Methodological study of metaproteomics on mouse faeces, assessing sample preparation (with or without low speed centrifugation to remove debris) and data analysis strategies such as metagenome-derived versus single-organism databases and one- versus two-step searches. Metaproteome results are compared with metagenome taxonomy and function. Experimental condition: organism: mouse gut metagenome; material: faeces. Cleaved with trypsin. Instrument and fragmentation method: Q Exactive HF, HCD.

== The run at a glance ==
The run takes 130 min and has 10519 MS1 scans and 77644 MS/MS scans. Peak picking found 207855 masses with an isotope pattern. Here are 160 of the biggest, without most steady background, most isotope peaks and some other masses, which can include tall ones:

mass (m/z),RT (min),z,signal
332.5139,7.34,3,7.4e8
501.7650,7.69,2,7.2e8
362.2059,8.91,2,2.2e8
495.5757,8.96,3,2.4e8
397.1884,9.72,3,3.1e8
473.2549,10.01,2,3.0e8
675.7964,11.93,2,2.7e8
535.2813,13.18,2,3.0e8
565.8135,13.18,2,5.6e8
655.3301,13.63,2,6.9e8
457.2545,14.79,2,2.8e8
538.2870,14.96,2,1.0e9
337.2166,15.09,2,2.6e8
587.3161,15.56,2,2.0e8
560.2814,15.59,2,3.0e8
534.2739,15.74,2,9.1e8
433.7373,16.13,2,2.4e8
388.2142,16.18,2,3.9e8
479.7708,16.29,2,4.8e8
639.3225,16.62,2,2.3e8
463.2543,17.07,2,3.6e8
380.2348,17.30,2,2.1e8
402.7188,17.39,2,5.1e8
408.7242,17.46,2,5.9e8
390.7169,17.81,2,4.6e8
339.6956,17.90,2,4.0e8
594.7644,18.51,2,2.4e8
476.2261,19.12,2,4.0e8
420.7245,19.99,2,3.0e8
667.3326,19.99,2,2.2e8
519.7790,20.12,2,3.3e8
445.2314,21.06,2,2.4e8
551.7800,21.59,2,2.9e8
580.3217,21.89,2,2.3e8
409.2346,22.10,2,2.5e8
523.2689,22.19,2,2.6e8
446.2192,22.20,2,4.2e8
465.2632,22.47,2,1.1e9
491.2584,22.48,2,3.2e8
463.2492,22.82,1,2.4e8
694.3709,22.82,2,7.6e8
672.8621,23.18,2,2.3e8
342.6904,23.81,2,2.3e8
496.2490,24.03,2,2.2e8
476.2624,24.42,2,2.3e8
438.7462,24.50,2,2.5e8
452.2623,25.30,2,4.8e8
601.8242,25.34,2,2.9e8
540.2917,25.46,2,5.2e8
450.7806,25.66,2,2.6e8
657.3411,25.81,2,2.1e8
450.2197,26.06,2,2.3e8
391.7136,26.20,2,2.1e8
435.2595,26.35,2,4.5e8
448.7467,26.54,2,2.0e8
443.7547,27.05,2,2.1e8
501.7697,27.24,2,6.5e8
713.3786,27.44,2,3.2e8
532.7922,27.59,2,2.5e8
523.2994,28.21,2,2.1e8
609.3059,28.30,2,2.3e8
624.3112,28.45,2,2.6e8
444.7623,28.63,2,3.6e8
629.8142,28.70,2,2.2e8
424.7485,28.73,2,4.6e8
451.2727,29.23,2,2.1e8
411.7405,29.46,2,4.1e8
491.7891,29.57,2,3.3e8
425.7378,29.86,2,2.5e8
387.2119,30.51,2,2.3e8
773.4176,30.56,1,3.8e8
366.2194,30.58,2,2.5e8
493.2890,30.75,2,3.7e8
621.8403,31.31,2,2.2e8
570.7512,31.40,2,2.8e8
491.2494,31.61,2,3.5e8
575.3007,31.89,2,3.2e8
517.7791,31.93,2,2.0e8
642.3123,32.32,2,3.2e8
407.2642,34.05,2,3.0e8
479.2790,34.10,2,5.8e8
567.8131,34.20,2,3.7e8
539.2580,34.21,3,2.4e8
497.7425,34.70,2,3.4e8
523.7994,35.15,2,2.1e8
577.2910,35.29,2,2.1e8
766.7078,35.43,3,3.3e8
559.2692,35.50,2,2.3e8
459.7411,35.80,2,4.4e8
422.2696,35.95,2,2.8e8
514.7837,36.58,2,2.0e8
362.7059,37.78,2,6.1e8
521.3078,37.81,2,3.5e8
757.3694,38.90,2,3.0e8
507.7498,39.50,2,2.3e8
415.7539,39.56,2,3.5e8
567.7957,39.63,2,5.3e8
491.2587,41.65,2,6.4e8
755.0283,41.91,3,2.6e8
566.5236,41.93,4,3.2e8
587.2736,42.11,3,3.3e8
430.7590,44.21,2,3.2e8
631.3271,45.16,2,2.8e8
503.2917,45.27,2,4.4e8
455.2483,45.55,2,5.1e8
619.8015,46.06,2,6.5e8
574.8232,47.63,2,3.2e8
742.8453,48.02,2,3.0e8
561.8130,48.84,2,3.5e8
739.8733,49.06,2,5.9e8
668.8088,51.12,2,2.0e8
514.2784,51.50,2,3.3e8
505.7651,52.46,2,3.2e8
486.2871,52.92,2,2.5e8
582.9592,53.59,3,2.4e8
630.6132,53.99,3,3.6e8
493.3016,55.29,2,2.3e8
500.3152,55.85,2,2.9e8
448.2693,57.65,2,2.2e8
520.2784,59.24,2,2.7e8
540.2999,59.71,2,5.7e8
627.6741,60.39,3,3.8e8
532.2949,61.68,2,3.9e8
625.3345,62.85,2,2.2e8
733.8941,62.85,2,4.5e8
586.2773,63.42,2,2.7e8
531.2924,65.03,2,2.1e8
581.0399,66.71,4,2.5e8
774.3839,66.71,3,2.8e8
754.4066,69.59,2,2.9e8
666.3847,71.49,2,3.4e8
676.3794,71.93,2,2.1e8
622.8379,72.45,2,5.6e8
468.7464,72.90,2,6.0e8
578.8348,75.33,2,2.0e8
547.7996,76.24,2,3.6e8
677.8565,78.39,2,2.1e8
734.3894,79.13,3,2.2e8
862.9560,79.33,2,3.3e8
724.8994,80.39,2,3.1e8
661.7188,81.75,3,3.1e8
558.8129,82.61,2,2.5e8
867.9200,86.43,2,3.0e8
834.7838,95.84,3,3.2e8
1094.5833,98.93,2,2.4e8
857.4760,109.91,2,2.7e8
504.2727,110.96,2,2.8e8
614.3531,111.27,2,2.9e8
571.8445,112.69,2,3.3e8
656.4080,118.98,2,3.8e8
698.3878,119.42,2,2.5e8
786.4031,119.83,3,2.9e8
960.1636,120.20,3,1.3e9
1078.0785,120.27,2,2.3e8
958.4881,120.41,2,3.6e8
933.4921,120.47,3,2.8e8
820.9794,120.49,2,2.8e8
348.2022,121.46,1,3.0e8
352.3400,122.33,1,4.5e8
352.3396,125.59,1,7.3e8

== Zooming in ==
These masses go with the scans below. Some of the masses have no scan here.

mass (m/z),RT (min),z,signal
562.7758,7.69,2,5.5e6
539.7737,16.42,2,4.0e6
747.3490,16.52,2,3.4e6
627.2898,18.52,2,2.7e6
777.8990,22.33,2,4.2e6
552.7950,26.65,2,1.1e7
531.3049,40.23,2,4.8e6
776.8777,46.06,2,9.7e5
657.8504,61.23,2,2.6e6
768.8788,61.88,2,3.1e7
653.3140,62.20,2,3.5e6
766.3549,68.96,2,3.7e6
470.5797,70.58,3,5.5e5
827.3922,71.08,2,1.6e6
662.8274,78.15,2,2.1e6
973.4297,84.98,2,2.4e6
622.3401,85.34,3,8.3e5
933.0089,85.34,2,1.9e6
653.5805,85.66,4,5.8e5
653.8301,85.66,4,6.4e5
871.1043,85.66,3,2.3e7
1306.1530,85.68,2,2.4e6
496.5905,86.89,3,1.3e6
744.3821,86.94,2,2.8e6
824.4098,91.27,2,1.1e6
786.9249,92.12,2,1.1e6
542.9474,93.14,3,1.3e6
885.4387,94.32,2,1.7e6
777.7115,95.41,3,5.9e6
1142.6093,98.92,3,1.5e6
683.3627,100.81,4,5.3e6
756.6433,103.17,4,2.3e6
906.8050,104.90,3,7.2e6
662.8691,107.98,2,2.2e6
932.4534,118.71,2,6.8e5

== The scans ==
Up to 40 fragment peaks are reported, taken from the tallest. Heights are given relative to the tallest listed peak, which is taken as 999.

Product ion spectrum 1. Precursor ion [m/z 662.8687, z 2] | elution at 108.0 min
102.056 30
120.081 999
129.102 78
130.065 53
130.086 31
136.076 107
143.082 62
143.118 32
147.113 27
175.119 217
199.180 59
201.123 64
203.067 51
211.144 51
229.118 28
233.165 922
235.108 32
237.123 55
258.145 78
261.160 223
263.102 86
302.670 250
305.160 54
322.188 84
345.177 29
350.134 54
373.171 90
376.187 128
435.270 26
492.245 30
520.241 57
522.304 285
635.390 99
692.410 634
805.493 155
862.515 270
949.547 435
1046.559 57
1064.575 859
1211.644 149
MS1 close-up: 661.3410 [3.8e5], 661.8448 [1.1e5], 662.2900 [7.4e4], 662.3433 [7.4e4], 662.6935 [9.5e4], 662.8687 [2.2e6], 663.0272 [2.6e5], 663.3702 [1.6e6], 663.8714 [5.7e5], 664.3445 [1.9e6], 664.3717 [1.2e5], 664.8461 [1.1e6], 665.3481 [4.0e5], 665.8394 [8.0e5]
Proposed peptides:
1. IFDSGLGISLFR, very strong, 99%
Marked peaks: 175.119 is y1; 322.188 is y2; 435.270 is y3; 522.304 is y4; 635.390 is y5; 692.410 is y6; 805.493 is y7; 862.515 is y8; 949.547 is y9; 1064.575 is y10; 1211.644 is y11; 261.160 is b2; 376.187 is b3; 520.241 is b5; 305.160 is y2-NH3; 1046.559 is y10-H2O; 233.165 is a2; 492.245 is a5; 201.123 is int IS; 203.067 is int DS; 235.108 is int FD-CO; 258.145 is int SGL; 263.102 is int FD; 350.134 is int FDS; 373.171 is int DSGL; 120.081 is immonium F

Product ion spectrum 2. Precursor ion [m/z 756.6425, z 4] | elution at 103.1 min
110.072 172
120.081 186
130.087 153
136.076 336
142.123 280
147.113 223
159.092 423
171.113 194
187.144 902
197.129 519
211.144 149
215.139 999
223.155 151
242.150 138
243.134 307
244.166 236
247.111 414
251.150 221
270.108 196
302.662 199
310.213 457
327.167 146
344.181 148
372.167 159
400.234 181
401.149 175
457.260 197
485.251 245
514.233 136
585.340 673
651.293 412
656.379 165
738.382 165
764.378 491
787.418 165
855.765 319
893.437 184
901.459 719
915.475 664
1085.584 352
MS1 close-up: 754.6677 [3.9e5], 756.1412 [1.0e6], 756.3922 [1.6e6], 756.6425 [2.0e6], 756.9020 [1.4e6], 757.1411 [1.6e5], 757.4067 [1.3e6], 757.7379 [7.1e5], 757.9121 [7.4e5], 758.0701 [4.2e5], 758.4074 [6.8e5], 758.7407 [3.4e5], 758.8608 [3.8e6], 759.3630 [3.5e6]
Proposed peptides:
1. ITLEPGDMIHIPAGTPLYIVNRDENDK isolated at M+2, weak, 60%
Marked peaks: 147.113 is y1; 738.382 is y12^2+; 901.459 is y16^2+; 855.765 is y23^3+; 215.139 is b2; 130.087 is y1-NH3; 197.129 is b2-H2O; 310.213 is b3-H2O; 187.144 is a2; 211.144 is int IP; 223.155 is int IH-CO; 243.134 is int LE; 251.150 is int IH; 270.108 is int PGD; 327.167 is int PAGT; 344.181 is int TLE; 401.149 is int PGDM; 485.251 is int VNRD; 514.233 is int PGDMI; 651.293 is int PGDMIH; 110.072 is immonium H; 136.076 is immonium Y

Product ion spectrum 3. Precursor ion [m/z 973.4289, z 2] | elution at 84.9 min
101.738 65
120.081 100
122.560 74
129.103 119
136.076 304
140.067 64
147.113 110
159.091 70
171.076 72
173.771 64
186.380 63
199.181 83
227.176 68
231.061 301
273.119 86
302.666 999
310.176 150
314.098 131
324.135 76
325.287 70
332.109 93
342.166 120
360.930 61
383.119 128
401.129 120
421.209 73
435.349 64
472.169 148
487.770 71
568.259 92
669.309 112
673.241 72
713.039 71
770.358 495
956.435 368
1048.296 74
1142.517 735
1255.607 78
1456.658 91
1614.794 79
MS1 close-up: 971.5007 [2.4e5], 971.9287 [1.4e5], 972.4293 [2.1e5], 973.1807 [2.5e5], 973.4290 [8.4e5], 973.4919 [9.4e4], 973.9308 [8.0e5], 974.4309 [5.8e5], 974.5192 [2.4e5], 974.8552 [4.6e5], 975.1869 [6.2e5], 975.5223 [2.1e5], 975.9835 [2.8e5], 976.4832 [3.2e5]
Proposed peptides:
1. DDTSANSIWWTTEEYK, very strong, 99%
Marked peaks: 147.113 is y1; 310.176 is y2; 568.259 is y4; 669.309 is y5; 770.358 is y6; 956.435 is y7; 1142.517 is y8; 1255.607 is y9; 231.061 is b2; 332.109 is b3; 129.103 is y1-H2O; 421.209 is y3-H2O; 314.098 is b3-H2O; 401.129 is b4-H2O; 472.169 is b5-H2O; 673.241 is b7-H2O; 273.119 is int SAN; 136.076 is immonium Y; 159.091 is immonium W

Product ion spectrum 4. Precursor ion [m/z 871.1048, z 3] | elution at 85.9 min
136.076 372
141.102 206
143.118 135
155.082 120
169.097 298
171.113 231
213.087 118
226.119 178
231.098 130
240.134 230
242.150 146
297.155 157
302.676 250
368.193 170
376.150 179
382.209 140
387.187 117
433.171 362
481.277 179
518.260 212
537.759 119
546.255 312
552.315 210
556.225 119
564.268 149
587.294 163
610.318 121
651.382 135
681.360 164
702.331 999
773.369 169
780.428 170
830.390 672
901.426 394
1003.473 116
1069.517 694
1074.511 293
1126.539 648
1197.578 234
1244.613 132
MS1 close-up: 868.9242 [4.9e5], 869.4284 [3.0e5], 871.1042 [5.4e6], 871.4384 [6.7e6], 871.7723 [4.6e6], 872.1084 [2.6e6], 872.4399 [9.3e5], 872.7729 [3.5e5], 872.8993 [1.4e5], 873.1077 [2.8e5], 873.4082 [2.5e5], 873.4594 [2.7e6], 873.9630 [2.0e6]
Proposed peptides:
1. ETYGIEPAAAAVAVAAGPAAGAPAEEEK, strong, 90%
Marked peaks: 702.331 is y6; 773.369 is y7; 387.187 is y7^2+; 830.390 is y8; 901.426 is y9; 1069.517 is y11; 1126.539 is y12; 1197.578 is y13; 231.098 is b2; 564.268 is b5; 1003.473 is b10; 1074.511 is b11; 1244.613 is b13; 213.087 is b2-H2O; 376.150 is b3-H2O; 433.171 is b4-H2O; 546.255 is b5-H2O; 141.102 is int PA-CO; 143.118 is int GI-CO; 155.082 is int GP; 169.097 is int PA; 171.113 is int GI; 226.119 is int AGP; 240.134 is int PAA; 242.150 is int AAV; 297.155 is int AAGP; 368.193 is int PAAGA; 382.209 is int PAAAA; 481.277 is int PAAAAV; 556.225 is int PAEEE; 136.076 is immonium Y

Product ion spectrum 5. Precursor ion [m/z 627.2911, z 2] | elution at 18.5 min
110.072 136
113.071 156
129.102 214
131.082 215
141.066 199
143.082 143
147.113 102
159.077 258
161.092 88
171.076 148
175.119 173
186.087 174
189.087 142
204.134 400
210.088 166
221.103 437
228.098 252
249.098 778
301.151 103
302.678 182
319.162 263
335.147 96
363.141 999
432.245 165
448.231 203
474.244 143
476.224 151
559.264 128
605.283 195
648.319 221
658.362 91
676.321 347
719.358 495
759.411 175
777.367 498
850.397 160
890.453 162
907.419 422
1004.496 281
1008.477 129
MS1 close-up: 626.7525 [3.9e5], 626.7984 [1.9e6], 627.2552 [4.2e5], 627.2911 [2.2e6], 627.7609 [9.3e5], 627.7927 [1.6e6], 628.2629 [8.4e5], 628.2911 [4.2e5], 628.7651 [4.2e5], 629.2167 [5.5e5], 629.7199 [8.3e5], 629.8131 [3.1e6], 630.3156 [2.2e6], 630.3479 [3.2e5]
Proposed peptides:
1. GTSTGMATDIDGK, very strong, 99%
Marked peaks: 147.113 is y1; 204.134 is y2; 319.162 is y3; 432.245 is y4; 648.319 is y6; 719.358 is y7; 850.397 is y8; 907.419 is y9; 1008.477 is y10; 159.077 is b2; 129.102 is y1-H2O; 301.151 is y3-H2O; 141.066 is b2-H2O; 228.098 is b3-H2O; 131.082 is a2

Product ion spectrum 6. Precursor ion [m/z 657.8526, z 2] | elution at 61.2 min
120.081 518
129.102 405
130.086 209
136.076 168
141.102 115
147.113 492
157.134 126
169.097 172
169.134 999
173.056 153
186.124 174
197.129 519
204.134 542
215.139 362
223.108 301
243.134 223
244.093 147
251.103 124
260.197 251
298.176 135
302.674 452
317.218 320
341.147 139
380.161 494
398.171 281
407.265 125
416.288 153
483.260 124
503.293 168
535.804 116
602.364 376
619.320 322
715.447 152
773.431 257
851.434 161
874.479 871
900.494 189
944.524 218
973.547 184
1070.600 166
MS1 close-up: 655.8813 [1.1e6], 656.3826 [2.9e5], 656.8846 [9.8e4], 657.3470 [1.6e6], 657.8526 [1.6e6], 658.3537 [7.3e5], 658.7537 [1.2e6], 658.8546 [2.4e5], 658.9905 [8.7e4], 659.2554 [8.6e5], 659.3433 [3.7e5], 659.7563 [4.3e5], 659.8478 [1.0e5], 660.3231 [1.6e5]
Proposed peptides:
1. GDAPVTGNWVLGK isolated at M+1, very strong, 99%
Marked peaks: 147.113 is y1; 204.134 is y2; 317.218 is y3; 416.288 is y4; 602.364 is y5; 773.431 is y7; 874.479 is y8; 973.547 is y9; 1070.600 is y10; 535.804 is y10^2+; 173.056 is b2; 244.093 is b3; 341.147 is b4; 129.102 is y1-H2O; 130.086 is y1-NH3; 186.124 is y2-H2O; 298.176 is int PVT

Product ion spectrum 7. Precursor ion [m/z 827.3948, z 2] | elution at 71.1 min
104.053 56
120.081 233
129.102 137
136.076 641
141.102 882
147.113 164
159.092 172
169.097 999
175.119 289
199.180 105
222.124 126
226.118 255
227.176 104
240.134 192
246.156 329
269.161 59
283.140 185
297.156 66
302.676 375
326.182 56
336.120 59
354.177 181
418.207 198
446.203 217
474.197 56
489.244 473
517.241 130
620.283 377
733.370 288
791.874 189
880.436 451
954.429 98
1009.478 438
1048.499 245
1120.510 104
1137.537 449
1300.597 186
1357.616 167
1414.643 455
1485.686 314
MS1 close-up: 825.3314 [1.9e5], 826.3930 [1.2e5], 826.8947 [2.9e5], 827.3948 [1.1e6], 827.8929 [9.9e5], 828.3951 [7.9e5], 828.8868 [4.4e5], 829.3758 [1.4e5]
Proposed peptides:
1. APAGGYQEFLMNEAR, very strong, 99%
Marked peaks: 175.119 is y1; 246.156 is y2; 489.244 is y4; 620.283 is y5; 733.370 is y6; 880.436 is y7; 1009.478 is y8; 1137.537 is y9; 1300.597 is y10; 1357.616 is y11; 1414.643 is y12; 1485.686 is y13; 791.874 is y14^2+; 169.097 is b2; 240.134 is b3; 297.156 is b4; 354.177 is b5; 517.241 is b6; 1120.510 is y9-NH3; 222.124 is b3-H2O; 141.102 is a2; 269.161 is a4; 326.182 is a5; 226.118 is int PAG; 283.140 is int PAGG; 446.203 is int PAGGY; 104.053 is immonium M; 120.081 is immonium F; 136.076 is immonium Y

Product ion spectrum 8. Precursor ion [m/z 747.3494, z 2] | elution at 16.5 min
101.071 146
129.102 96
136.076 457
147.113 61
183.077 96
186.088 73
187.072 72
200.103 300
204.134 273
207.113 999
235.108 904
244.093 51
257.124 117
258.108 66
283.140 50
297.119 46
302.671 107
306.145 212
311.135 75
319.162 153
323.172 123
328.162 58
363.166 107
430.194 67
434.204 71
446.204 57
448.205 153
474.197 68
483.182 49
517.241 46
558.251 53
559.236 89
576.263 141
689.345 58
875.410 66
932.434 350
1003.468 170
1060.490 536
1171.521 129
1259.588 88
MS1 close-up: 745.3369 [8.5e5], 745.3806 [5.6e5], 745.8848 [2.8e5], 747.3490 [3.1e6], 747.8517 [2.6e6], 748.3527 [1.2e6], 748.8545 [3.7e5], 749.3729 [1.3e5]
Proposed peptides:
1. AYAQGAGEGLQEDGK, very strong, 99%
Marked peaks: 147.113 is y1; 204.134 is y2; 319.162 is y3; 448.205 is y4; 576.263 is y5; 689.345 is y6; 875.410 is y8; 932.434 is y9; 1003.468 is y10; 1060.490 is y11; 1259.588 is y13; 235.108 is b2; 306.145 is b3; 434.204 is b4; 129.102 is y1-H2O; 430.194 is y4-H2O; 558.251 is y5-H2O; 559.236 is y5-NH3; 1171.521 is y12-NH3; 474.197 is b5-NH3; 207.113 is a2; 186.088 is int QG; 187.072 is int GE; 200.103 is int AQ; 244.093 is int GEG; 257.124 is int AQG; 258.108 is int QE; 328.162 is int AQGA; 363.166 is int YAQ; 101.071 is immonium Q; 136.076 is immonium Y

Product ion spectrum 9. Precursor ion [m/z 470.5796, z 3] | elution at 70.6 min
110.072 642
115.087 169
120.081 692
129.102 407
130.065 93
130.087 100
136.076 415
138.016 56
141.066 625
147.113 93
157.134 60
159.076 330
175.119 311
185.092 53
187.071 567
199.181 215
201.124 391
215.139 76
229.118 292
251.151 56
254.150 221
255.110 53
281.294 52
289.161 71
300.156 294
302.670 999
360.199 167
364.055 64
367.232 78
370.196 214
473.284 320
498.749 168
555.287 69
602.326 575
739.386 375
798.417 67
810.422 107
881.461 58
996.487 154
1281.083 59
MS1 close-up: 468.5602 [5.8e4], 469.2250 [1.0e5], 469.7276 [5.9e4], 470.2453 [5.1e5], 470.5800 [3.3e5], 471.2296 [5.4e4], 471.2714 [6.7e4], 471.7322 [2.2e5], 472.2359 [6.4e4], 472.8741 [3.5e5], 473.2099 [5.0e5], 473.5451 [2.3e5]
Proposed peptides:
1. ADLLDAAHELANR isolated at M+1, very strong, 99%
Marked peaks: 175.119 is y1; 289.161 is y2; 360.199 is y3; 473.284 is y4; 602.326 is y5; 739.386 is y6; 370.196 is y6^2+; 810.422 is y7; 881.461 is y8; 996.487 is y9; 498.749 is y9^2+; 555.287 is y10^2+; 187.071 is b2; 300.156 is b3; 159.076 is a2; 201.124 is int DL-CO; 229.118 is int DL; 110.072 is immonium H

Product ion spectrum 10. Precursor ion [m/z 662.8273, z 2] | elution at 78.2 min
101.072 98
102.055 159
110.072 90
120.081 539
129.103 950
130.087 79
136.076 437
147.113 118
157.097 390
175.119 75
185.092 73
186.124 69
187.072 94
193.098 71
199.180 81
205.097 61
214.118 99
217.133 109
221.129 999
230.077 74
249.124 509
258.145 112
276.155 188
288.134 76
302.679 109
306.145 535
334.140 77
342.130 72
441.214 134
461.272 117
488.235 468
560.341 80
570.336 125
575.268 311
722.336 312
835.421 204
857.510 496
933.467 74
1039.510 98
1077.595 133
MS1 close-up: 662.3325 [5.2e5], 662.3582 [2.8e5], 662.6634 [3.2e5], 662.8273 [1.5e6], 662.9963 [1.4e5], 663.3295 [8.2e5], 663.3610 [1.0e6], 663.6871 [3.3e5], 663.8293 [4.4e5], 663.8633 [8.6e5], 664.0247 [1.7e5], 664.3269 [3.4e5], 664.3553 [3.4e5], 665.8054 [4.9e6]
Proposed peptides:
1. GIDGFLFSPDEK, moderate, 75%
Marked peaks: 147.113 is y1; 276.155 is y2; 488.235 is y4; 575.268 is y5; 722.336 is y6; 835.421 is y7; 1039.510 is y9; 129.103 is y1-H2O; 130.087 is y1-NH3; 258.145 is a3; 342.130 is int PDE; 102.055 is immonium E; 120.081 is immonium F

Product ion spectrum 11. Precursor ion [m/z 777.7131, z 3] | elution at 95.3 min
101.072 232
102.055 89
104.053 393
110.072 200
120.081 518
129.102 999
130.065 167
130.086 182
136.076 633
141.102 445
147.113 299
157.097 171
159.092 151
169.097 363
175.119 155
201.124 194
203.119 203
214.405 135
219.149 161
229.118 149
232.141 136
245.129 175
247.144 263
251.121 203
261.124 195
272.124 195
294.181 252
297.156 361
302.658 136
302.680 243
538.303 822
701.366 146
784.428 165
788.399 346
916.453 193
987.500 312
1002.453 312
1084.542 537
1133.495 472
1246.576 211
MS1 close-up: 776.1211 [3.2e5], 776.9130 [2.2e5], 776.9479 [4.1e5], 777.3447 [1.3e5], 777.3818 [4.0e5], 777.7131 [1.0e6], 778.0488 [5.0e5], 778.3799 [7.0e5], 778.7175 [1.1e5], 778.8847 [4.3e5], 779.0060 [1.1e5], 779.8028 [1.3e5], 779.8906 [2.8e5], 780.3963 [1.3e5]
Proposed peptides:
1. GVDIYTHSEMLPAQSYPFFK isolated at M+1, very strong, 99%
Marked peaks: 147.113 is y1; 294.181 is y2; 538.303 is y4; 701.366 is y5; 788.399 is y6; 916.453 is y7; 987.500 is y8; 1084.542 is y9; 157.097 is b2; 272.124 is b3; 1002.453 is b9; 1133.495 is b10; 1246.576 is b11; 130.086 is y1-NH3; 129.102 is a2; 141.102 is int PA-CO; 169.097 is int PA; 201.124 is int DI-CO; 229.118 is int DI; 245.129 is int PF; 261.124 is int YP; 297.156 is int PAQ; 101.072 is immonium Q; 102.055 is immonium E; 104.053 is immonium M; 110.072 is immonium H; 120.081 is immonium F; 136.076 is immonium Y

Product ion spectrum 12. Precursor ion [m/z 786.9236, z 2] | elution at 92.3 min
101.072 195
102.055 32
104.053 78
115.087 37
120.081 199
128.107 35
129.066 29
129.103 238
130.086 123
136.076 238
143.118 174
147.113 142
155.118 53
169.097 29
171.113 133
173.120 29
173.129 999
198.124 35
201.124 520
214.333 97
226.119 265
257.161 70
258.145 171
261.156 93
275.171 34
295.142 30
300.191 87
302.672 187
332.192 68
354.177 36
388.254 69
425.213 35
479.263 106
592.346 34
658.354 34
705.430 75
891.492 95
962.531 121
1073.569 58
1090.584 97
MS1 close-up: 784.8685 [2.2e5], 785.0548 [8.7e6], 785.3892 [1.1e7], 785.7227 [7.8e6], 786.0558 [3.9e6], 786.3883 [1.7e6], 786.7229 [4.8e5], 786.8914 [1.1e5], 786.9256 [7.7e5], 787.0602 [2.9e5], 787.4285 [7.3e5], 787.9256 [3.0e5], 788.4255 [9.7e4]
Proposed peptides:
1. AVSPQQAADLLFANK, very strong, 99%
Marked peaks: 147.113 is y1; 261.156 is y2; 332.192 is y3; 479.263 is y4; 592.346 is y5; 705.430 is y6; 891.492 is y8; 962.531 is y9; 1090.584 is y10; 658.354 is y12^2+; 171.113 is b2; 258.145 is b3; 129.103 is y1-H2O; 130.086 is y1-NH3; 1073.569 is y10-NH3; 143.118 is a2; 354.177 is int PQQ; 425.213 is int PQQA; 101.072 is immonium Q; 120.081 is immonium F

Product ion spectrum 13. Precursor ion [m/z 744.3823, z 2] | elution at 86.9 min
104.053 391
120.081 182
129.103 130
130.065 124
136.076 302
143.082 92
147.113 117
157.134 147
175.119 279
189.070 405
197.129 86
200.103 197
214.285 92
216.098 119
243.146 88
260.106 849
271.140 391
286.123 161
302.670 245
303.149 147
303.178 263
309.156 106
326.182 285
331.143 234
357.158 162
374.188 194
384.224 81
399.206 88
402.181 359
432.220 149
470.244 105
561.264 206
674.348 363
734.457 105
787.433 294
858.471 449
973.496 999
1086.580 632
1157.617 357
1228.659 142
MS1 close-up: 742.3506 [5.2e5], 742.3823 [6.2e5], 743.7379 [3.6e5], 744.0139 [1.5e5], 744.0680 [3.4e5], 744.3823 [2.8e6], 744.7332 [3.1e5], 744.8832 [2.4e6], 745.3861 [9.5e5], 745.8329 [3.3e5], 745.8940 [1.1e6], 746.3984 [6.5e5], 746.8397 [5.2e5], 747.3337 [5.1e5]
Proposed peptides:
1. MGAAAIDALLEEQR, very strong, 99%
Marked peaks: 175.119 is y1; 303.178 is y2; 432.220 is y3; 561.264 is y4; 674.348 is y5; 787.433 is y6; 858.471 is y7; 973.496 is y8; 1086.580 is y9; 1157.617 is y10; 1228.659 is y11; 189.070 is b2; 260.106 is b3; 331.143 is b4; 402.181 is b5; 303.149 is a4; 374.188 is a5; 143.082 is int AA; 200.103 is int GAA; 271.140 is int GAAA; 104.053 is immonium M

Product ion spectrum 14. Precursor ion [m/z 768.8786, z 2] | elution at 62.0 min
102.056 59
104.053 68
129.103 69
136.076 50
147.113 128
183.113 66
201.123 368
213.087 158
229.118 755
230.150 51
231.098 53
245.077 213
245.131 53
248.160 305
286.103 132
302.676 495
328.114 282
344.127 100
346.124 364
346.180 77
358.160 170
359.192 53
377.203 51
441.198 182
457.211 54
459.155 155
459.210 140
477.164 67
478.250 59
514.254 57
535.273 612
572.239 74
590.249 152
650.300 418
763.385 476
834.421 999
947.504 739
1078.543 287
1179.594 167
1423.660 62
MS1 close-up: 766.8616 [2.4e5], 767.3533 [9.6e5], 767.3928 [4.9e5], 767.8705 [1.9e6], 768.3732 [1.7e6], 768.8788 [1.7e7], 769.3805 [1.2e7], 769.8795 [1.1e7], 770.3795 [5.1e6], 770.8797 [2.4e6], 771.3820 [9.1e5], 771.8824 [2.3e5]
Proposed peptides:
1. IDETMLALDGTETK, very strong, 99%
Marked peaks: 147.113 is y1; 248.160 is y2; 377.203 is y3; 478.250 is y4; 535.273 is y5; 650.300 is y6; 763.385 is y7; 834.421 is y8; 947.504 is y9; 1078.543 is y10; 1179.594 is y11; 1423.660 is y13; 229.118 is b2; 358.160 is b3; 459.210 is b4; 590.249 is b5; 129.103 is y1-H2O; 230.150 is y2-H2O; 359.192 is y3-H2O; 441.198 is b4-H2O; 572.239 is b5-H2O; 201.123 is a2; 213.087 is int ET-H2O; 231.098 is int ET; 245.077 is int DE; 245.131 is int ML; 328.114 is int DET-H2O; 346.124 is int DET; 346.180 is int TML; 477.164 is int DETM; 102.056 is immonium E; 104.053 is immonium M

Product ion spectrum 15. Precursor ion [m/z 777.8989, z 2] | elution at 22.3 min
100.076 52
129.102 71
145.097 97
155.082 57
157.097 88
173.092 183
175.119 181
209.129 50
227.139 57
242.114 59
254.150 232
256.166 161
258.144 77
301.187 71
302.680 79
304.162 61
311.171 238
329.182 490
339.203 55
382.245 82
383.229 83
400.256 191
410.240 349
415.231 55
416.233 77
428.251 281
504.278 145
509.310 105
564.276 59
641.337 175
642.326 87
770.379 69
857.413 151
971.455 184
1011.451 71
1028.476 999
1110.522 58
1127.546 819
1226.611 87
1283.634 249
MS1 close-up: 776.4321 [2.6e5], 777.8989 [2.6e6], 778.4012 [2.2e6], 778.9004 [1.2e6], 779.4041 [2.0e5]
Proposed peptides:
1. ATVGVVGNSEHSLER, moderate, 75%
Marked peaks: 175.119 is y1; 304.162 is y2; 504.278 is y4; 641.337 is y5; 770.379 is y6; 857.413 is y7; 971.455 is y8; 1028.476 is y9; 1127.546 is y10; 564.276 is y10^2+; 1226.611 is y11; 1283.634 is y12; 642.326 is y12^2+; 173.092 is b2; 329.182 is b4; 428.251 is b5; 1011.451 is y9-NH3; 1110.522 is y10-NH3; 155.082 is b2-H2O; 254.150 is b3-H2O; 311.171 is b4-H2O; 410.240 is b5-H2O; 509.310 is b6-H2O; 145.097 is a2; 301.187 is a4; 400.256 is a5; 129.102 is int VG-CO; 157.097 is int VG; 256.166 is int VGV; 258.144 is int TVG

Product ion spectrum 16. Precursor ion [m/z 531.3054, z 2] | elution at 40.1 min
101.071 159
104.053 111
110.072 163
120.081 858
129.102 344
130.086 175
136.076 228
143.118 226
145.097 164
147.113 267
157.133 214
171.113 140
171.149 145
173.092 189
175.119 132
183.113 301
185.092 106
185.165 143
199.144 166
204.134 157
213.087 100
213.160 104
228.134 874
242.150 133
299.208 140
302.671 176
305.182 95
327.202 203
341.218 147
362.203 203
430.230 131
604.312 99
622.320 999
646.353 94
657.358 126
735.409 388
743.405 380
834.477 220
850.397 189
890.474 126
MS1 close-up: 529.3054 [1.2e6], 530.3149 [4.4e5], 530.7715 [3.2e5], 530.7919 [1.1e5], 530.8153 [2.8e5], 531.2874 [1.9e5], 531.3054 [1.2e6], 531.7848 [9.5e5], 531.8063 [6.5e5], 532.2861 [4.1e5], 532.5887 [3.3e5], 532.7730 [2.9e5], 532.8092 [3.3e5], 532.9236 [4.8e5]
Proposed peptides:
1. GAVVLPYGTGK, moderate, 75%
Marked peaks: 147.113 is y1; 204.134 is y2; 305.182 is y3; 362.203 is y4; 622.320 is y6; 735.409 is y7; 834.477 is y8; 228.134 is b3; 327.202 is b4; 129.102 is y1-H2O; 130.086 is y1-NH3; 604.312 is y6-H2O; 101.071 is a2; 299.208 is a4; 143.118 is int AV-CO; 171.113 is int AV; 171.149 is int VV-CO; 185.165 is int VL-CO; 199.144 is int VV; 213.160 is int VL; 136.076 is immonium Y

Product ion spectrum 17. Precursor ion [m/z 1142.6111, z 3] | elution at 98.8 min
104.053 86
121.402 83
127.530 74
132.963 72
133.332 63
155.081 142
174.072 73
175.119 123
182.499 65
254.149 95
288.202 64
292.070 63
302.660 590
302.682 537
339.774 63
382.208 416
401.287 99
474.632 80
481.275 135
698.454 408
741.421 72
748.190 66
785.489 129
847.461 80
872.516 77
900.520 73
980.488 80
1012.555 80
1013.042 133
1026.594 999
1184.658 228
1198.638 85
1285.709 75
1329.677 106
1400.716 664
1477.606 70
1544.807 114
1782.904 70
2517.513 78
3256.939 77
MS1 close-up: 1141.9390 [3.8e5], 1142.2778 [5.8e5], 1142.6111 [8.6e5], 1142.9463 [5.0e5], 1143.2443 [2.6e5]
Proposed peptides:
1. RPVTSVTSALEGMAPGVQVN(+0.98)GSTGTPGSSPSILIR isolated at M+1, weak, 60%
2. RPVTSVTSALEGMAPGVQVNGSTGTPGSSPSILIR isolated at M+2, very weak, 20%
3. RPVTSVTSALEGMAPGVQ(+0.98)VNGSTGTPGSSPSILIR isolated at M+1, very weak, 5%
Marked peaks, taking the likeliest candidate: 175.119 is y1; 288.202 is y2; 401.287 is y3; 698.454 is y6; 785.489 is y7; 872.516 is y8; 1026.594 is y10; 1184.658 is y12; 1285.709 is y13; 1013.042 is y21^2+; 741.421 is b7; 1198.638 is b12; 1329.677 is b13; 1400.716 is b14; 155.081 is int PG; 254.149 is int PGV; 382.208 is int PGVQ; 481.275 is int PGVQV; 104.053 is immonium M

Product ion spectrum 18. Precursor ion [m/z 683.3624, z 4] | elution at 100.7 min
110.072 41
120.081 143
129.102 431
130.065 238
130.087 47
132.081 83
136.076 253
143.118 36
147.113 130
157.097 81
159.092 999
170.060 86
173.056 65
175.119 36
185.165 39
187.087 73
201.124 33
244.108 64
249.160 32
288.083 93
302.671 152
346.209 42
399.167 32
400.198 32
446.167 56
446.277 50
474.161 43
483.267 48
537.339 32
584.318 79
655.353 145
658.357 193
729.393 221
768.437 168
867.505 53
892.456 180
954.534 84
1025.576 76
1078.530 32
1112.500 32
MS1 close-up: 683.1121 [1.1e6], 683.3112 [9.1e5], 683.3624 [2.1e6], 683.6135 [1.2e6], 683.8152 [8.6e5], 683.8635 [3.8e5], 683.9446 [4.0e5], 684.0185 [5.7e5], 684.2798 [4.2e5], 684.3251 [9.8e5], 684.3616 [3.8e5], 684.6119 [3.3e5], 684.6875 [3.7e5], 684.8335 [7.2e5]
Proposed peptides:
1. GVWGFNGTERPGAVYLASVLATHAQK isolated at M+1, moderate, 80%
2. GVWGFN(+0.98)GTERPGAVYLASVLATHAQK, very weak, 10%
Marked peaks, taking the likeliest candidate: 147.113 is y1; 346.209 is y3; 483.267 is y4; 584.318 is y5; 655.353 is y6; 768.437 is y7; 867.505 is y8; 954.534 is y9; 1025.576 is y10; 157.097 is b2; 400.198 is b4; 130.087 is y1-NH3; 129.102 is a2; 244.108 is int WG; 110.072 is immonium H; 120.081 is immonium F; 136.076 is immonium Y; 159.092 is immonium W

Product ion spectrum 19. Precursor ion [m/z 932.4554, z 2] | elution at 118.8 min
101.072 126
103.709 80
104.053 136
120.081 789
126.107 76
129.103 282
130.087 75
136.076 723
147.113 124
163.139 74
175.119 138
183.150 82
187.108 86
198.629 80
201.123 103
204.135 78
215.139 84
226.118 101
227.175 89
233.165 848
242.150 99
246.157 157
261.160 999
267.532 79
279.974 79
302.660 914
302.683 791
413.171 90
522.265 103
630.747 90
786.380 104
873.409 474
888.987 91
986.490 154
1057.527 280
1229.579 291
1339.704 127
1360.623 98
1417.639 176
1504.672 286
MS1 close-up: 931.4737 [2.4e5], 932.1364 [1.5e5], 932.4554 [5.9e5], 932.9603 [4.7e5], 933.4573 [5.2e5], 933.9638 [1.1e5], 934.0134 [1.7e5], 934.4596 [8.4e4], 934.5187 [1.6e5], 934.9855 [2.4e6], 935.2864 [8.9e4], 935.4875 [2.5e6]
Proposed peptides:
1. FLVSGMGDALSTYFEAR, very strong, 99%
Marked peaks: 175.119 is y1; 246.157 is y2; 522.265 is y4; 786.380 is y6; 873.409 is y7; 986.490 is y8; 1057.527 is y9; 1229.579 is y11; 1360.623 is y12; 1417.639 is y13; 1504.672 is y14; 261.160 is b2; 233.165 is a2; 187.108 is int VS; 201.123 is int LS; 104.053 is immonium M; 120.081 is immonium F; 136.076 is immonium Y

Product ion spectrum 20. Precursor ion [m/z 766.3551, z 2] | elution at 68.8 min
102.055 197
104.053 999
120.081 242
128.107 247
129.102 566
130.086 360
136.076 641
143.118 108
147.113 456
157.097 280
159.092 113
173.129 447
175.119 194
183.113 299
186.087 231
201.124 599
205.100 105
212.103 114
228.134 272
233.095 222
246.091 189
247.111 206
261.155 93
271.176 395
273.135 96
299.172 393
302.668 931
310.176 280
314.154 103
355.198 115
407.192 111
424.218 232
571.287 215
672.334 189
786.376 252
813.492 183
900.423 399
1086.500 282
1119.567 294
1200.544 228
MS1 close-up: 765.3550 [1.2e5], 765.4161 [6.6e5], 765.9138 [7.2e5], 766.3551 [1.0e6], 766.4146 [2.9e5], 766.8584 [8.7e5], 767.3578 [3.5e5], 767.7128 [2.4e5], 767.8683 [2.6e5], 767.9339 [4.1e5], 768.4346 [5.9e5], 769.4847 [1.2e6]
Proposed peptides:
1. VTMNWNNTFNYK, very strong, 99%
Marked peaks: 147.113 is y1; 310.176 is y2; 424.218 is y3; 571.287 is y4; 672.334 is y5; 786.376 is y6; 900.423 is y7; 1086.500 is y8; 1200.544 is y9; 201.124 is b2; 129.102 is y1-H2O; 130.086 is y1-NH3; 407.192 is y3-NH3; 183.113 is b2-H2O; 314.154 is b3-H2O; 173.129 is a2; 205.100 is int TM-CO; 233.095 is int TM; 246.091 is int MN; 104.053 is immonium M; 120.081 is immonium F; 136.076 is immonium Y; 159.092 is immonium W

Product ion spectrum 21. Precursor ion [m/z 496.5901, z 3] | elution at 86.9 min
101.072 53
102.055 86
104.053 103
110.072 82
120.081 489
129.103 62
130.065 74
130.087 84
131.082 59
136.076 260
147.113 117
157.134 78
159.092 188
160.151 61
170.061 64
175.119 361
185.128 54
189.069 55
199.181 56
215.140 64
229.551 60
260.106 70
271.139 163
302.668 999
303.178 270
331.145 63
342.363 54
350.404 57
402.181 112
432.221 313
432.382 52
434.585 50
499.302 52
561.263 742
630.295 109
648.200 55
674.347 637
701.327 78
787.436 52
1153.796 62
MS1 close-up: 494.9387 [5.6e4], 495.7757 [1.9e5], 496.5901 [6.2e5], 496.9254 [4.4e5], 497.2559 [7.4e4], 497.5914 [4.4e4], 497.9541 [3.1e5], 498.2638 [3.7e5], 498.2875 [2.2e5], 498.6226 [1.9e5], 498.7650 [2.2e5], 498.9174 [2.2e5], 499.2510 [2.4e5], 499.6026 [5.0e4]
The same neutral mass as scan 13, at another charge and at about the same time. The peaks in common include scan 13's b4, b5, y1, y2, y3, y4, y5 and y6.
Proposed peptides:
1. MGAAAIDALLEEQR, very strong, 99%
Marked peaks: 175.119 is y1; 303.178 is y2; 432.221 is y3; 561.263 is y4; 674.347 is y5; 787.436 is y6; 189.069 is b2; 260.106 is b3; 331.145 is b4; 402.181 is b5; 630.295 is b7; 701.327 is b8; 157.134 is int AI-CO; 185.128 is int AI; 271.139 is int GAAA; 101.072 is immonium Q; 102.055 is immonium E; 104.053 is immonium M

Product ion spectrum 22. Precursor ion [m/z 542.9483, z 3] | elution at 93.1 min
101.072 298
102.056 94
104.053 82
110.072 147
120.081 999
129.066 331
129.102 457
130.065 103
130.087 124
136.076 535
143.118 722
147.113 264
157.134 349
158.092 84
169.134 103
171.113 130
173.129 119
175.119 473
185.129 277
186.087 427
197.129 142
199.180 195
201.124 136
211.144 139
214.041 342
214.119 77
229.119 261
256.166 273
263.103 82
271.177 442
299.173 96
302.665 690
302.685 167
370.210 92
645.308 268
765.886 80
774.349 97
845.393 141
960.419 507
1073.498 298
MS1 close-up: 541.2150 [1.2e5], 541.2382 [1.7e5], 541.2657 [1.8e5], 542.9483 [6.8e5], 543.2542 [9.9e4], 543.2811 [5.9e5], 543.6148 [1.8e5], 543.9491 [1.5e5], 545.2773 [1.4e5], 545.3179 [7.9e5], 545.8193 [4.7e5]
Proposed peptides:
1. AGGIAAIIDAEHAFDR, weak, 50%
2. AGGLAAIIDAEHAFDR, weak, 50%
Marked peaks, taking the likeliest candidate: 175.119 is y1; 645.308 is y5; 774.349 is y6; 845.393 is y7; 960.419 is y8; 1073.498 is y9; 129.066 is b2; 186.087 is b3; 299.173 is b4; 370.210 is b5; 101.072 is a2; 158.092 is a3; 271.177 is a4; 256.166 is int IAA; 102.056 is immonium E; 110.072 is immonium H; 120.081 is immonium F

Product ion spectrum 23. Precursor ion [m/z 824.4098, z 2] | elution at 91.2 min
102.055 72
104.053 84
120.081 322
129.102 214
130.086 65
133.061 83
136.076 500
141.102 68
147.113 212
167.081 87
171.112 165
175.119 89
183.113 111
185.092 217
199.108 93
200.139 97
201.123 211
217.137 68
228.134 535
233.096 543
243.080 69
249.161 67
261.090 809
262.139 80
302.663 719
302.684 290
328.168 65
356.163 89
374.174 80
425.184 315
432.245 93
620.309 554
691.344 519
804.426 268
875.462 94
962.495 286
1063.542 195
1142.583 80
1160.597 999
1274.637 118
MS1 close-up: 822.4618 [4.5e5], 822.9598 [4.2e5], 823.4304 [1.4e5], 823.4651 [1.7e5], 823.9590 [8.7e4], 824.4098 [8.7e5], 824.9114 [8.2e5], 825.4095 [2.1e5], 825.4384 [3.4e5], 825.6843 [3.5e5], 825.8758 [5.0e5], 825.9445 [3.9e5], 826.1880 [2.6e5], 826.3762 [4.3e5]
Proposed peptides:
1. EMLNPTSAIAGMGLDK, very strong, 99%
Marked peaks: 147.113 is y1; 262.139 is y2; 432.245 is y4; 620.309 is y6; 691.344 is y7; 804.426 is y8; 875.462 is y9; 962.495 is y10; 1063.542 is y11; 1160.597 is y12; 1274.637 is y13; 261.090 is b2; 374.174 is b3; 129.102 is y1-H2O; 130.086 is y1-NH3; 1142.583 is y12-H2O; 243.080 is b2-H2O; 356.163 is b3-H2O; 102.055 is a1; 233.096 is a2; 171.112 is int GL; 199.108 is int PT; 200.139 is int LN-CO; 228.134 is int LN; 104.053 is immonium M

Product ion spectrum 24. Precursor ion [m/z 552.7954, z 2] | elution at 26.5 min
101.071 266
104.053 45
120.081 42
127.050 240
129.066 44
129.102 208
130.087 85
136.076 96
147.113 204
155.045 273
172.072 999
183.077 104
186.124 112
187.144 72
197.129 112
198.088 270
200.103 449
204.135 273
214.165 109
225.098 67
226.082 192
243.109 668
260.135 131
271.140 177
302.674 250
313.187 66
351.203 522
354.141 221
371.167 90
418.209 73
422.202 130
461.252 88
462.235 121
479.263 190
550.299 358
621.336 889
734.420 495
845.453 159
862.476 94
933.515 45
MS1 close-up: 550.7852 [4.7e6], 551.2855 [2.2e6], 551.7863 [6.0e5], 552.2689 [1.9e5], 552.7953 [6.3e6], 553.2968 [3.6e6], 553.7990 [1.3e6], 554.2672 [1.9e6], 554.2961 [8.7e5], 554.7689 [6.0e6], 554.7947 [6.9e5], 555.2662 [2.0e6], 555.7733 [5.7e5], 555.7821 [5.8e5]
Proposed peptides:
1. GNAQIAAQFGK, very strong, 99%
Marked peaks: 147.113 is y1; 204.135 is y2; 351.203 is y3; 479.263 is y4; 550.299 is y5; 621.336 is y6; 734.420 is y7; 862.476 is y8; 933.515 is y9; 172.072 is b2; 243.109 is b3; 371.167 is b4; 129.102 is y1-H2O; 130.087 is y1-NH3; 186.124 is y2-H2O; 461.252 is y4-H2O; 462.235 is y4-NH3; 845.453 is y8-NH3; 155.045 is b2-NH3; 225.098 is b3-H2O; 226.082 is b3-NH3; 354.141 is b4-NH3; 200.103 is int AQ; 271.140 is int AAQ; 313.187 is int AQI; 418.209 is int AAQF; 101.071 is immonium Q; 120.081 is immonium F

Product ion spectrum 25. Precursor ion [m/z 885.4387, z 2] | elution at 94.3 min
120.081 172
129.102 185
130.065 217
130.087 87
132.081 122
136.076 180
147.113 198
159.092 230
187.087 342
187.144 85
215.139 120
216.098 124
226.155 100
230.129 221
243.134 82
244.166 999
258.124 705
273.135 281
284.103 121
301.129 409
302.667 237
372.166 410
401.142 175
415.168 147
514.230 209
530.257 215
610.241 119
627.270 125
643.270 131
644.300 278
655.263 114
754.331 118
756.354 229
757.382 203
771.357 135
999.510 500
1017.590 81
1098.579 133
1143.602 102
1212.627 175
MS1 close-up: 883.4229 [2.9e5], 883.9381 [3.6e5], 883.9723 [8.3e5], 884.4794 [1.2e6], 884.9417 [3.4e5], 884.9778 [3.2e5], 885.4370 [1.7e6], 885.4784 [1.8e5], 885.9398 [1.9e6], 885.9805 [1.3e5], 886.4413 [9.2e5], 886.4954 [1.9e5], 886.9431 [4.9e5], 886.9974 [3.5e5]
Proposed peptides:
1. AWNWNVIEINGNDPK, very strong, 99%
Marked peaks: 147.113 is y1; 244.166 is y2; 530.257 is y5; 644.300 is y6; 757.382 is y7; 999.510 is y9; 1098.579 is y10; 1212.627 is y11; 258.124 is b2; 372.166 is b3; 771.357 is b6; 129.102 is y1-H2O; 130.087 is y1-NH3; 226.155 is y2-H2O; 627.270 is y6-NH3; 655.263 is b5-NH3; 754.331 is b6-NH3; 230.129 is a2; 215.139 is int IE-CO; 243.134 is int IE; 273.135 is int WN-CO; 301.129 is int WN; 401.142 is int NGND; 159.092 is immonium W

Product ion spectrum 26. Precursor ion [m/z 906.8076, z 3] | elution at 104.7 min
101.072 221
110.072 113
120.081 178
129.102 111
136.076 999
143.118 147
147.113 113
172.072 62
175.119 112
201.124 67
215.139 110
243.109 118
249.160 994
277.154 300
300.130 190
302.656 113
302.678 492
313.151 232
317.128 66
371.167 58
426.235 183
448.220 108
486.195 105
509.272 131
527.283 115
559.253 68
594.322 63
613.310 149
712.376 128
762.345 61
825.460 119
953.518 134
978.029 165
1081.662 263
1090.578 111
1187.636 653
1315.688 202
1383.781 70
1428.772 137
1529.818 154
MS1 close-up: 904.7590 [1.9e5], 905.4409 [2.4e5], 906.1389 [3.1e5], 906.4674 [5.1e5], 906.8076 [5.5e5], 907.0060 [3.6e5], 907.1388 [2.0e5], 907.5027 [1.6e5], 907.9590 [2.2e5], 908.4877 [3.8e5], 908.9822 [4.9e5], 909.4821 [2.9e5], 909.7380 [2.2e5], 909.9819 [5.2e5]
Proposed peptides:
1. YIGNQADPTNITIQPHQLVSFFGR isolated at M+2, very strong, 99%
Marked peaks: 175.119 is y1; 613.310 is y5; 712.376 is y6; 825.460 is y7; 953.518 is y8; 1090.578 is y9; 1187.636 is y10; 594.322 is y10^2+; 1315.688 is y11; 1428.772 is y12; 1529.818 is y13; 978.029 is y17^2+; 277.154 is b2; 448.220 is b4; 762.345 is b7; 559.253 is b5-NH3; 249.160 is a2; 172.072 is int GN; 215.139 is int IT; 243.109 is int NQ; 300.130 is int GNQ; 313.151 is int PTN; 371.167 is int GNQA; 426.235 is int PTNI; 527.283 is int PTNIT; 101.072 is immonium Q; 110.072 is immonium H; 120.081 is immonium F; 136.076 is immonium Y

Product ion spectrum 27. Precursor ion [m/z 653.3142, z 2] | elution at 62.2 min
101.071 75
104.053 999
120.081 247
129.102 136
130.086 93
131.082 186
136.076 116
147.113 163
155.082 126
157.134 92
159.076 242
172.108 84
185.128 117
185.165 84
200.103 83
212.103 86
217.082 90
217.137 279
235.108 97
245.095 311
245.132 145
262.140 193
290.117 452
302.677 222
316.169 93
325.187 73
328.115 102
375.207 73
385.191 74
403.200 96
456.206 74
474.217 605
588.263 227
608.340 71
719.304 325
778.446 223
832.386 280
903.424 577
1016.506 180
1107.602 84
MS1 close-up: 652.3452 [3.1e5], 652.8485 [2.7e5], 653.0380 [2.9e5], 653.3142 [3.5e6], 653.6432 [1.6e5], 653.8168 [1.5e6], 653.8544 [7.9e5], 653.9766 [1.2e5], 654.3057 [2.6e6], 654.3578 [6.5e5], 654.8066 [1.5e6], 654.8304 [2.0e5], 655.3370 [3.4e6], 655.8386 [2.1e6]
Proposed peptides:
1. ASMLAIMNPDDK, very strong, 99%
Marked peaks: 147.113 is y1; 262.140 is y2; 474.217 is y4; 588.263 is y5; 719.304 is y6; 832.386 is y7; 903.424 is y8; 1016.506 is y9; 159.076 is b2; 290.117 is b3; 403.200 is b4; 129.102 is y1-H2O; 130.086 is y1-NH3; 456.206 is y4-H2O; 385.191 is b4-H2O; 131.082 is a2; 375.207 is a4; 157.134 is int LA-CO; 185.128 is int LA; 212.103 is int NP; 217.137 is int ML-CO; 245.132 is int ML; 316.169 is int MLA; 328.115 is int PDD; 104.053 is immonium M

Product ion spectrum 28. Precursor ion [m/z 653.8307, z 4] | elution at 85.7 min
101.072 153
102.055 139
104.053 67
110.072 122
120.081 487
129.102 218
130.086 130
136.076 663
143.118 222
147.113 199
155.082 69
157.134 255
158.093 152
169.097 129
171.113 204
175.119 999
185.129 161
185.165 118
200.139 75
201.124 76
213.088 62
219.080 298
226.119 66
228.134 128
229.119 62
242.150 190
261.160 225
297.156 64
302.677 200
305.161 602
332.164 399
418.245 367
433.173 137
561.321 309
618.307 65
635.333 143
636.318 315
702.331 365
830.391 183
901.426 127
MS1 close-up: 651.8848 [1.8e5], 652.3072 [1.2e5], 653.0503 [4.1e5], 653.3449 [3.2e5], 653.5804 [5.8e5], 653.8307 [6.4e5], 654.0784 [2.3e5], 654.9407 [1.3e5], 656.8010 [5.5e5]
Proposed peptides:
1. ETYGIEPAAAAVAVAAGPAAGAPAEEEK isolated at M+1, weak, 60%
Marked peaks: 147.113 is y1; 702.331 is y6; 830.391 is y8; 901.426 is y9; 129.102 is y1-H2O; 130.086 is y1-NH3; 213.088 is b2-H2O; 433.173 is b4-H2O; 102.055 is a1; 226.119 is int AGP; 242.150 is int AAV; 297.156 is int AAGP; 136.076 is immonium Y

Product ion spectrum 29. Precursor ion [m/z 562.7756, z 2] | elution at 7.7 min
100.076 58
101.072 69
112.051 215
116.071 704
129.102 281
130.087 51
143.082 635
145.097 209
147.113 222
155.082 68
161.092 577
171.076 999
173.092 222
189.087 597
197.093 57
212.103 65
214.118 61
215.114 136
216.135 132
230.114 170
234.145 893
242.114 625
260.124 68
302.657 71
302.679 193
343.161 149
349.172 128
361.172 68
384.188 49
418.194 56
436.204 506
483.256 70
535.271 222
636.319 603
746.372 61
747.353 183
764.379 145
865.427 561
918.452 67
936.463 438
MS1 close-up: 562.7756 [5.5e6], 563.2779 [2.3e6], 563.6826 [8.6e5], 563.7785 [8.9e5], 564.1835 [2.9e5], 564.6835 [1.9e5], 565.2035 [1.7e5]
Proposed peptides:
1. STATQTVSDSK, very strong, 99%
Marked peaks: 147.113 is y1; 234.145 is y2; 349.172 is y3; 436.204 is y4; 535.271 is y5; 636.319 is y6; 764.379 is y7; 865.427 is y8; 936.463 is y9; 189.087 is b2; 260.124 is b3; 361.172 is b4; 129.102 is y1-H2O; 130.087 is y1-NH3; 216.135 is y2-H2O; 418.194 is y4-H2O; 746.372 is y7-H2O; 747.353 is y7-NH3; 918.452 is y9-H2O; 171.076 is b2-H2O; 242.114 is b3-H2O; 343.161 is b4-H2O; 161.092 is a2; 145.097 is int TA-CO; 155.082 is int TA-H2O; 173.092 is int TA; 212.103 is int TQ-H2O; 230.114 is int TQ; 101.072 is immonium Q

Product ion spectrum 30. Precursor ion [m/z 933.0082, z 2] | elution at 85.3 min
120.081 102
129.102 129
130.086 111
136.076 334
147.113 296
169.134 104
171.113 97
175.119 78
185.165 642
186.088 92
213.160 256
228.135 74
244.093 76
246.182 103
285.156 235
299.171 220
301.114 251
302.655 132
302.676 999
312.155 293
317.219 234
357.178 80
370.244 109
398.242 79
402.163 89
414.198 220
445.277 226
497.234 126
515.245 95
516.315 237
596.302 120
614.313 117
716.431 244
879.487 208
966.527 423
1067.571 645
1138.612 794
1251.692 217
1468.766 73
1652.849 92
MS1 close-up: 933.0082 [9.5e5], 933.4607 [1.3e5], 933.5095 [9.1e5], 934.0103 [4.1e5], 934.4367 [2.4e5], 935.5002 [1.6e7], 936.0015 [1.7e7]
Proposed peptides:
1. VLGGADTLATSYSLAQAVK, very strong, 99%
Marked peaks: 147.113 is y1; 246.182 is y2; 317.219 is y3; 445.277 is y4; 516.315 is y5; 716.431 is y7; 879.487 is y8; 966.527 is y9; 1067.571 is y10; 1138.612 is y11; 1251.692 is y12; 1652.849 is y17; 213.160 is b2; 398.242 is b5; 614.313 is b7; 129.102 is y1-H2O; 130.086 is y1-NH3; 596.302 is b7-H2O; 185.165 is a2; 370.244 is a5; 171.113 is int LG; 186.088 is int GGA; 228.135 is int LGG; 244.093 is int GAD; 299.171 is int QAV; 301.114 is int GGAD; 136.076 is immonium Y

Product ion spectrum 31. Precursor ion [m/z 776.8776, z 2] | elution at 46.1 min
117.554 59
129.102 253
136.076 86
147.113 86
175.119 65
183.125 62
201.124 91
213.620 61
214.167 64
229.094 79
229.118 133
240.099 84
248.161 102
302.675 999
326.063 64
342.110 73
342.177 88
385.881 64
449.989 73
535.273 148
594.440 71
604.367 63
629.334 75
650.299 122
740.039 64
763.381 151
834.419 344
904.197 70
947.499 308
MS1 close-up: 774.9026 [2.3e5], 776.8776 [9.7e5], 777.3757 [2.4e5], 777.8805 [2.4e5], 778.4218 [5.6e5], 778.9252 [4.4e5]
Relative to scan 14, the neutral mass is about 16.00 Da heavier. The peaks in common include that scan's b2, y1, y2, y5, y6, y7, y8 and y9.
Proposed peptides:
1. IDETM(+15.99)LALDGTETK, very strong, 99%
Marked peaks: 147.113 is y1; 248.161 is y2; 535.273 is y5; 650.299 is y6; 763.381 is y7; 834.419 is y8; 947.499 is y9; 229.118 is b2; 129.102 is y1-H2O; 201.124 is a2

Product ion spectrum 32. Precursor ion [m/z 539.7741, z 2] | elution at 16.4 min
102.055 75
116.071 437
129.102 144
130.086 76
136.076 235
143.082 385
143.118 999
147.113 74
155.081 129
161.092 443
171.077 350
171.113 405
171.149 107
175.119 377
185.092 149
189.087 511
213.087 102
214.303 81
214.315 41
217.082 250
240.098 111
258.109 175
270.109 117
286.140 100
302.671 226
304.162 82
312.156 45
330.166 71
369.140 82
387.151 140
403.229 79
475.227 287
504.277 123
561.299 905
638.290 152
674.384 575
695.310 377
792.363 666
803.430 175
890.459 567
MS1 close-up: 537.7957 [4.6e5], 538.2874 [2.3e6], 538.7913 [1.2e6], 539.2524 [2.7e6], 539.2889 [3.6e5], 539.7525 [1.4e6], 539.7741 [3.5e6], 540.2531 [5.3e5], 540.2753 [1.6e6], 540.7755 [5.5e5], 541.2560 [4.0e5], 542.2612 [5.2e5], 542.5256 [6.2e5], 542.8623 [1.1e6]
Proposed peptides:
1. STSELGTVER, very strong, 99%
Marked peaks: 175.119 is y1; 304.162 is y2; 403.229 is y3; 504.277 is y4; 561.299 is y5; 674.384 is y6; 803.430 is y7; 890.459 is y8; 189.087 is b2; 171.077 is b2-H2O; 258.109 is b3-H2O; 387.151 is b4-H2O; 161.092 is a2; 143.118 is int LG-CO; 171.113 is int LG; 217.082 is int SE; 312.156 is int SEL-H2O; 330.166 is int SEL; 102.055 is immonium E

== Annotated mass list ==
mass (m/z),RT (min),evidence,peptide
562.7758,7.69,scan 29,STATQTVSDSK
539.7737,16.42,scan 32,STSELGTVER
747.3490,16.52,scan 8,AYAQGAGEGLQEDGK
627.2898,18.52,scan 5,GTSTGMATDIDGK
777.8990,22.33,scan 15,ATVGVVGNSEHSLER (uncertain)
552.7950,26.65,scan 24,GNAQIAAQFGK
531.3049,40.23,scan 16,GAVVLPYGTGK (uncertain)
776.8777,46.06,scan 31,IDETM(+15.99)LALDGTETK
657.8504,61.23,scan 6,GDAPVTGNWVLGK isolated at M+1
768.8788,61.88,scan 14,IDETMLALDGTETK
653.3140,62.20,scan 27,ASMLAIMNPDDK
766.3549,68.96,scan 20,VTMNWNNTFNYK
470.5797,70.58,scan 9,ADLLDAAHELANR isolated at M+1
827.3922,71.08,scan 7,APAGGYQEFLMNEAR
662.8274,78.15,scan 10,GIDGFLFSPDEK (uncertain)
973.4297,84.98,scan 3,DDTSANSIWWTTEEYK
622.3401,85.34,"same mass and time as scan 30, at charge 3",VLGGADTLATSYSLAQAVK
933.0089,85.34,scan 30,VLGGADTLATSYSLAQAVK
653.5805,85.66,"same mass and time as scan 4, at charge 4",ETYGIEPAAAAVAVAAGPAAGAPAEEEK
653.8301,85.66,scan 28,ETYGIEPAAAAVAVAAGPAAGAPAEEEK isolated at M+1 (uncertain)
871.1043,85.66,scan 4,ETYGIEPAAAAVAVAAGPAAGAPAEEEK
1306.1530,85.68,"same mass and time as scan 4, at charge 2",ETYGIEPAAAAVAVAAGPAAGAPAEEEK
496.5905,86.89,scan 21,MGAAAIDALLEEQR
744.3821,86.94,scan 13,MGAAAIDALLEEQR
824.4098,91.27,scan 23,EMLNPTSAIAGMGLDK
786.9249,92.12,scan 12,AVSPQQAADLLFANK
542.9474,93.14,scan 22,AGGIAAIIDAEHAFDR (I or L uncertain)
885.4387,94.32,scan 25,AWNWNVIEINGNDPK
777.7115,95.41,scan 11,GVDIYTHSEMLPAQSYPFFK isolated at M+1
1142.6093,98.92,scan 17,RPVTSVTSALEGMAPGVQVN(+0.98)GSTGTPGSSPSILIR isolated at M+1 (uncertain)
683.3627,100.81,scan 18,GVWGFNGTERPGAVYLASVLATHAQK isolated at M+1 (uncertain)
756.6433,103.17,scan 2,ITLEPGDMIHIPAGTPLYIVNRDENDK isolated at M+2 (uncertain)
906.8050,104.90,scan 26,YIGNQADPTNITIQPHQLVSFFGR isolated at M+2
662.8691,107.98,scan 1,IFDSGLGISLFR
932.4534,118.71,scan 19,FLVSGMGDALSTYFEAR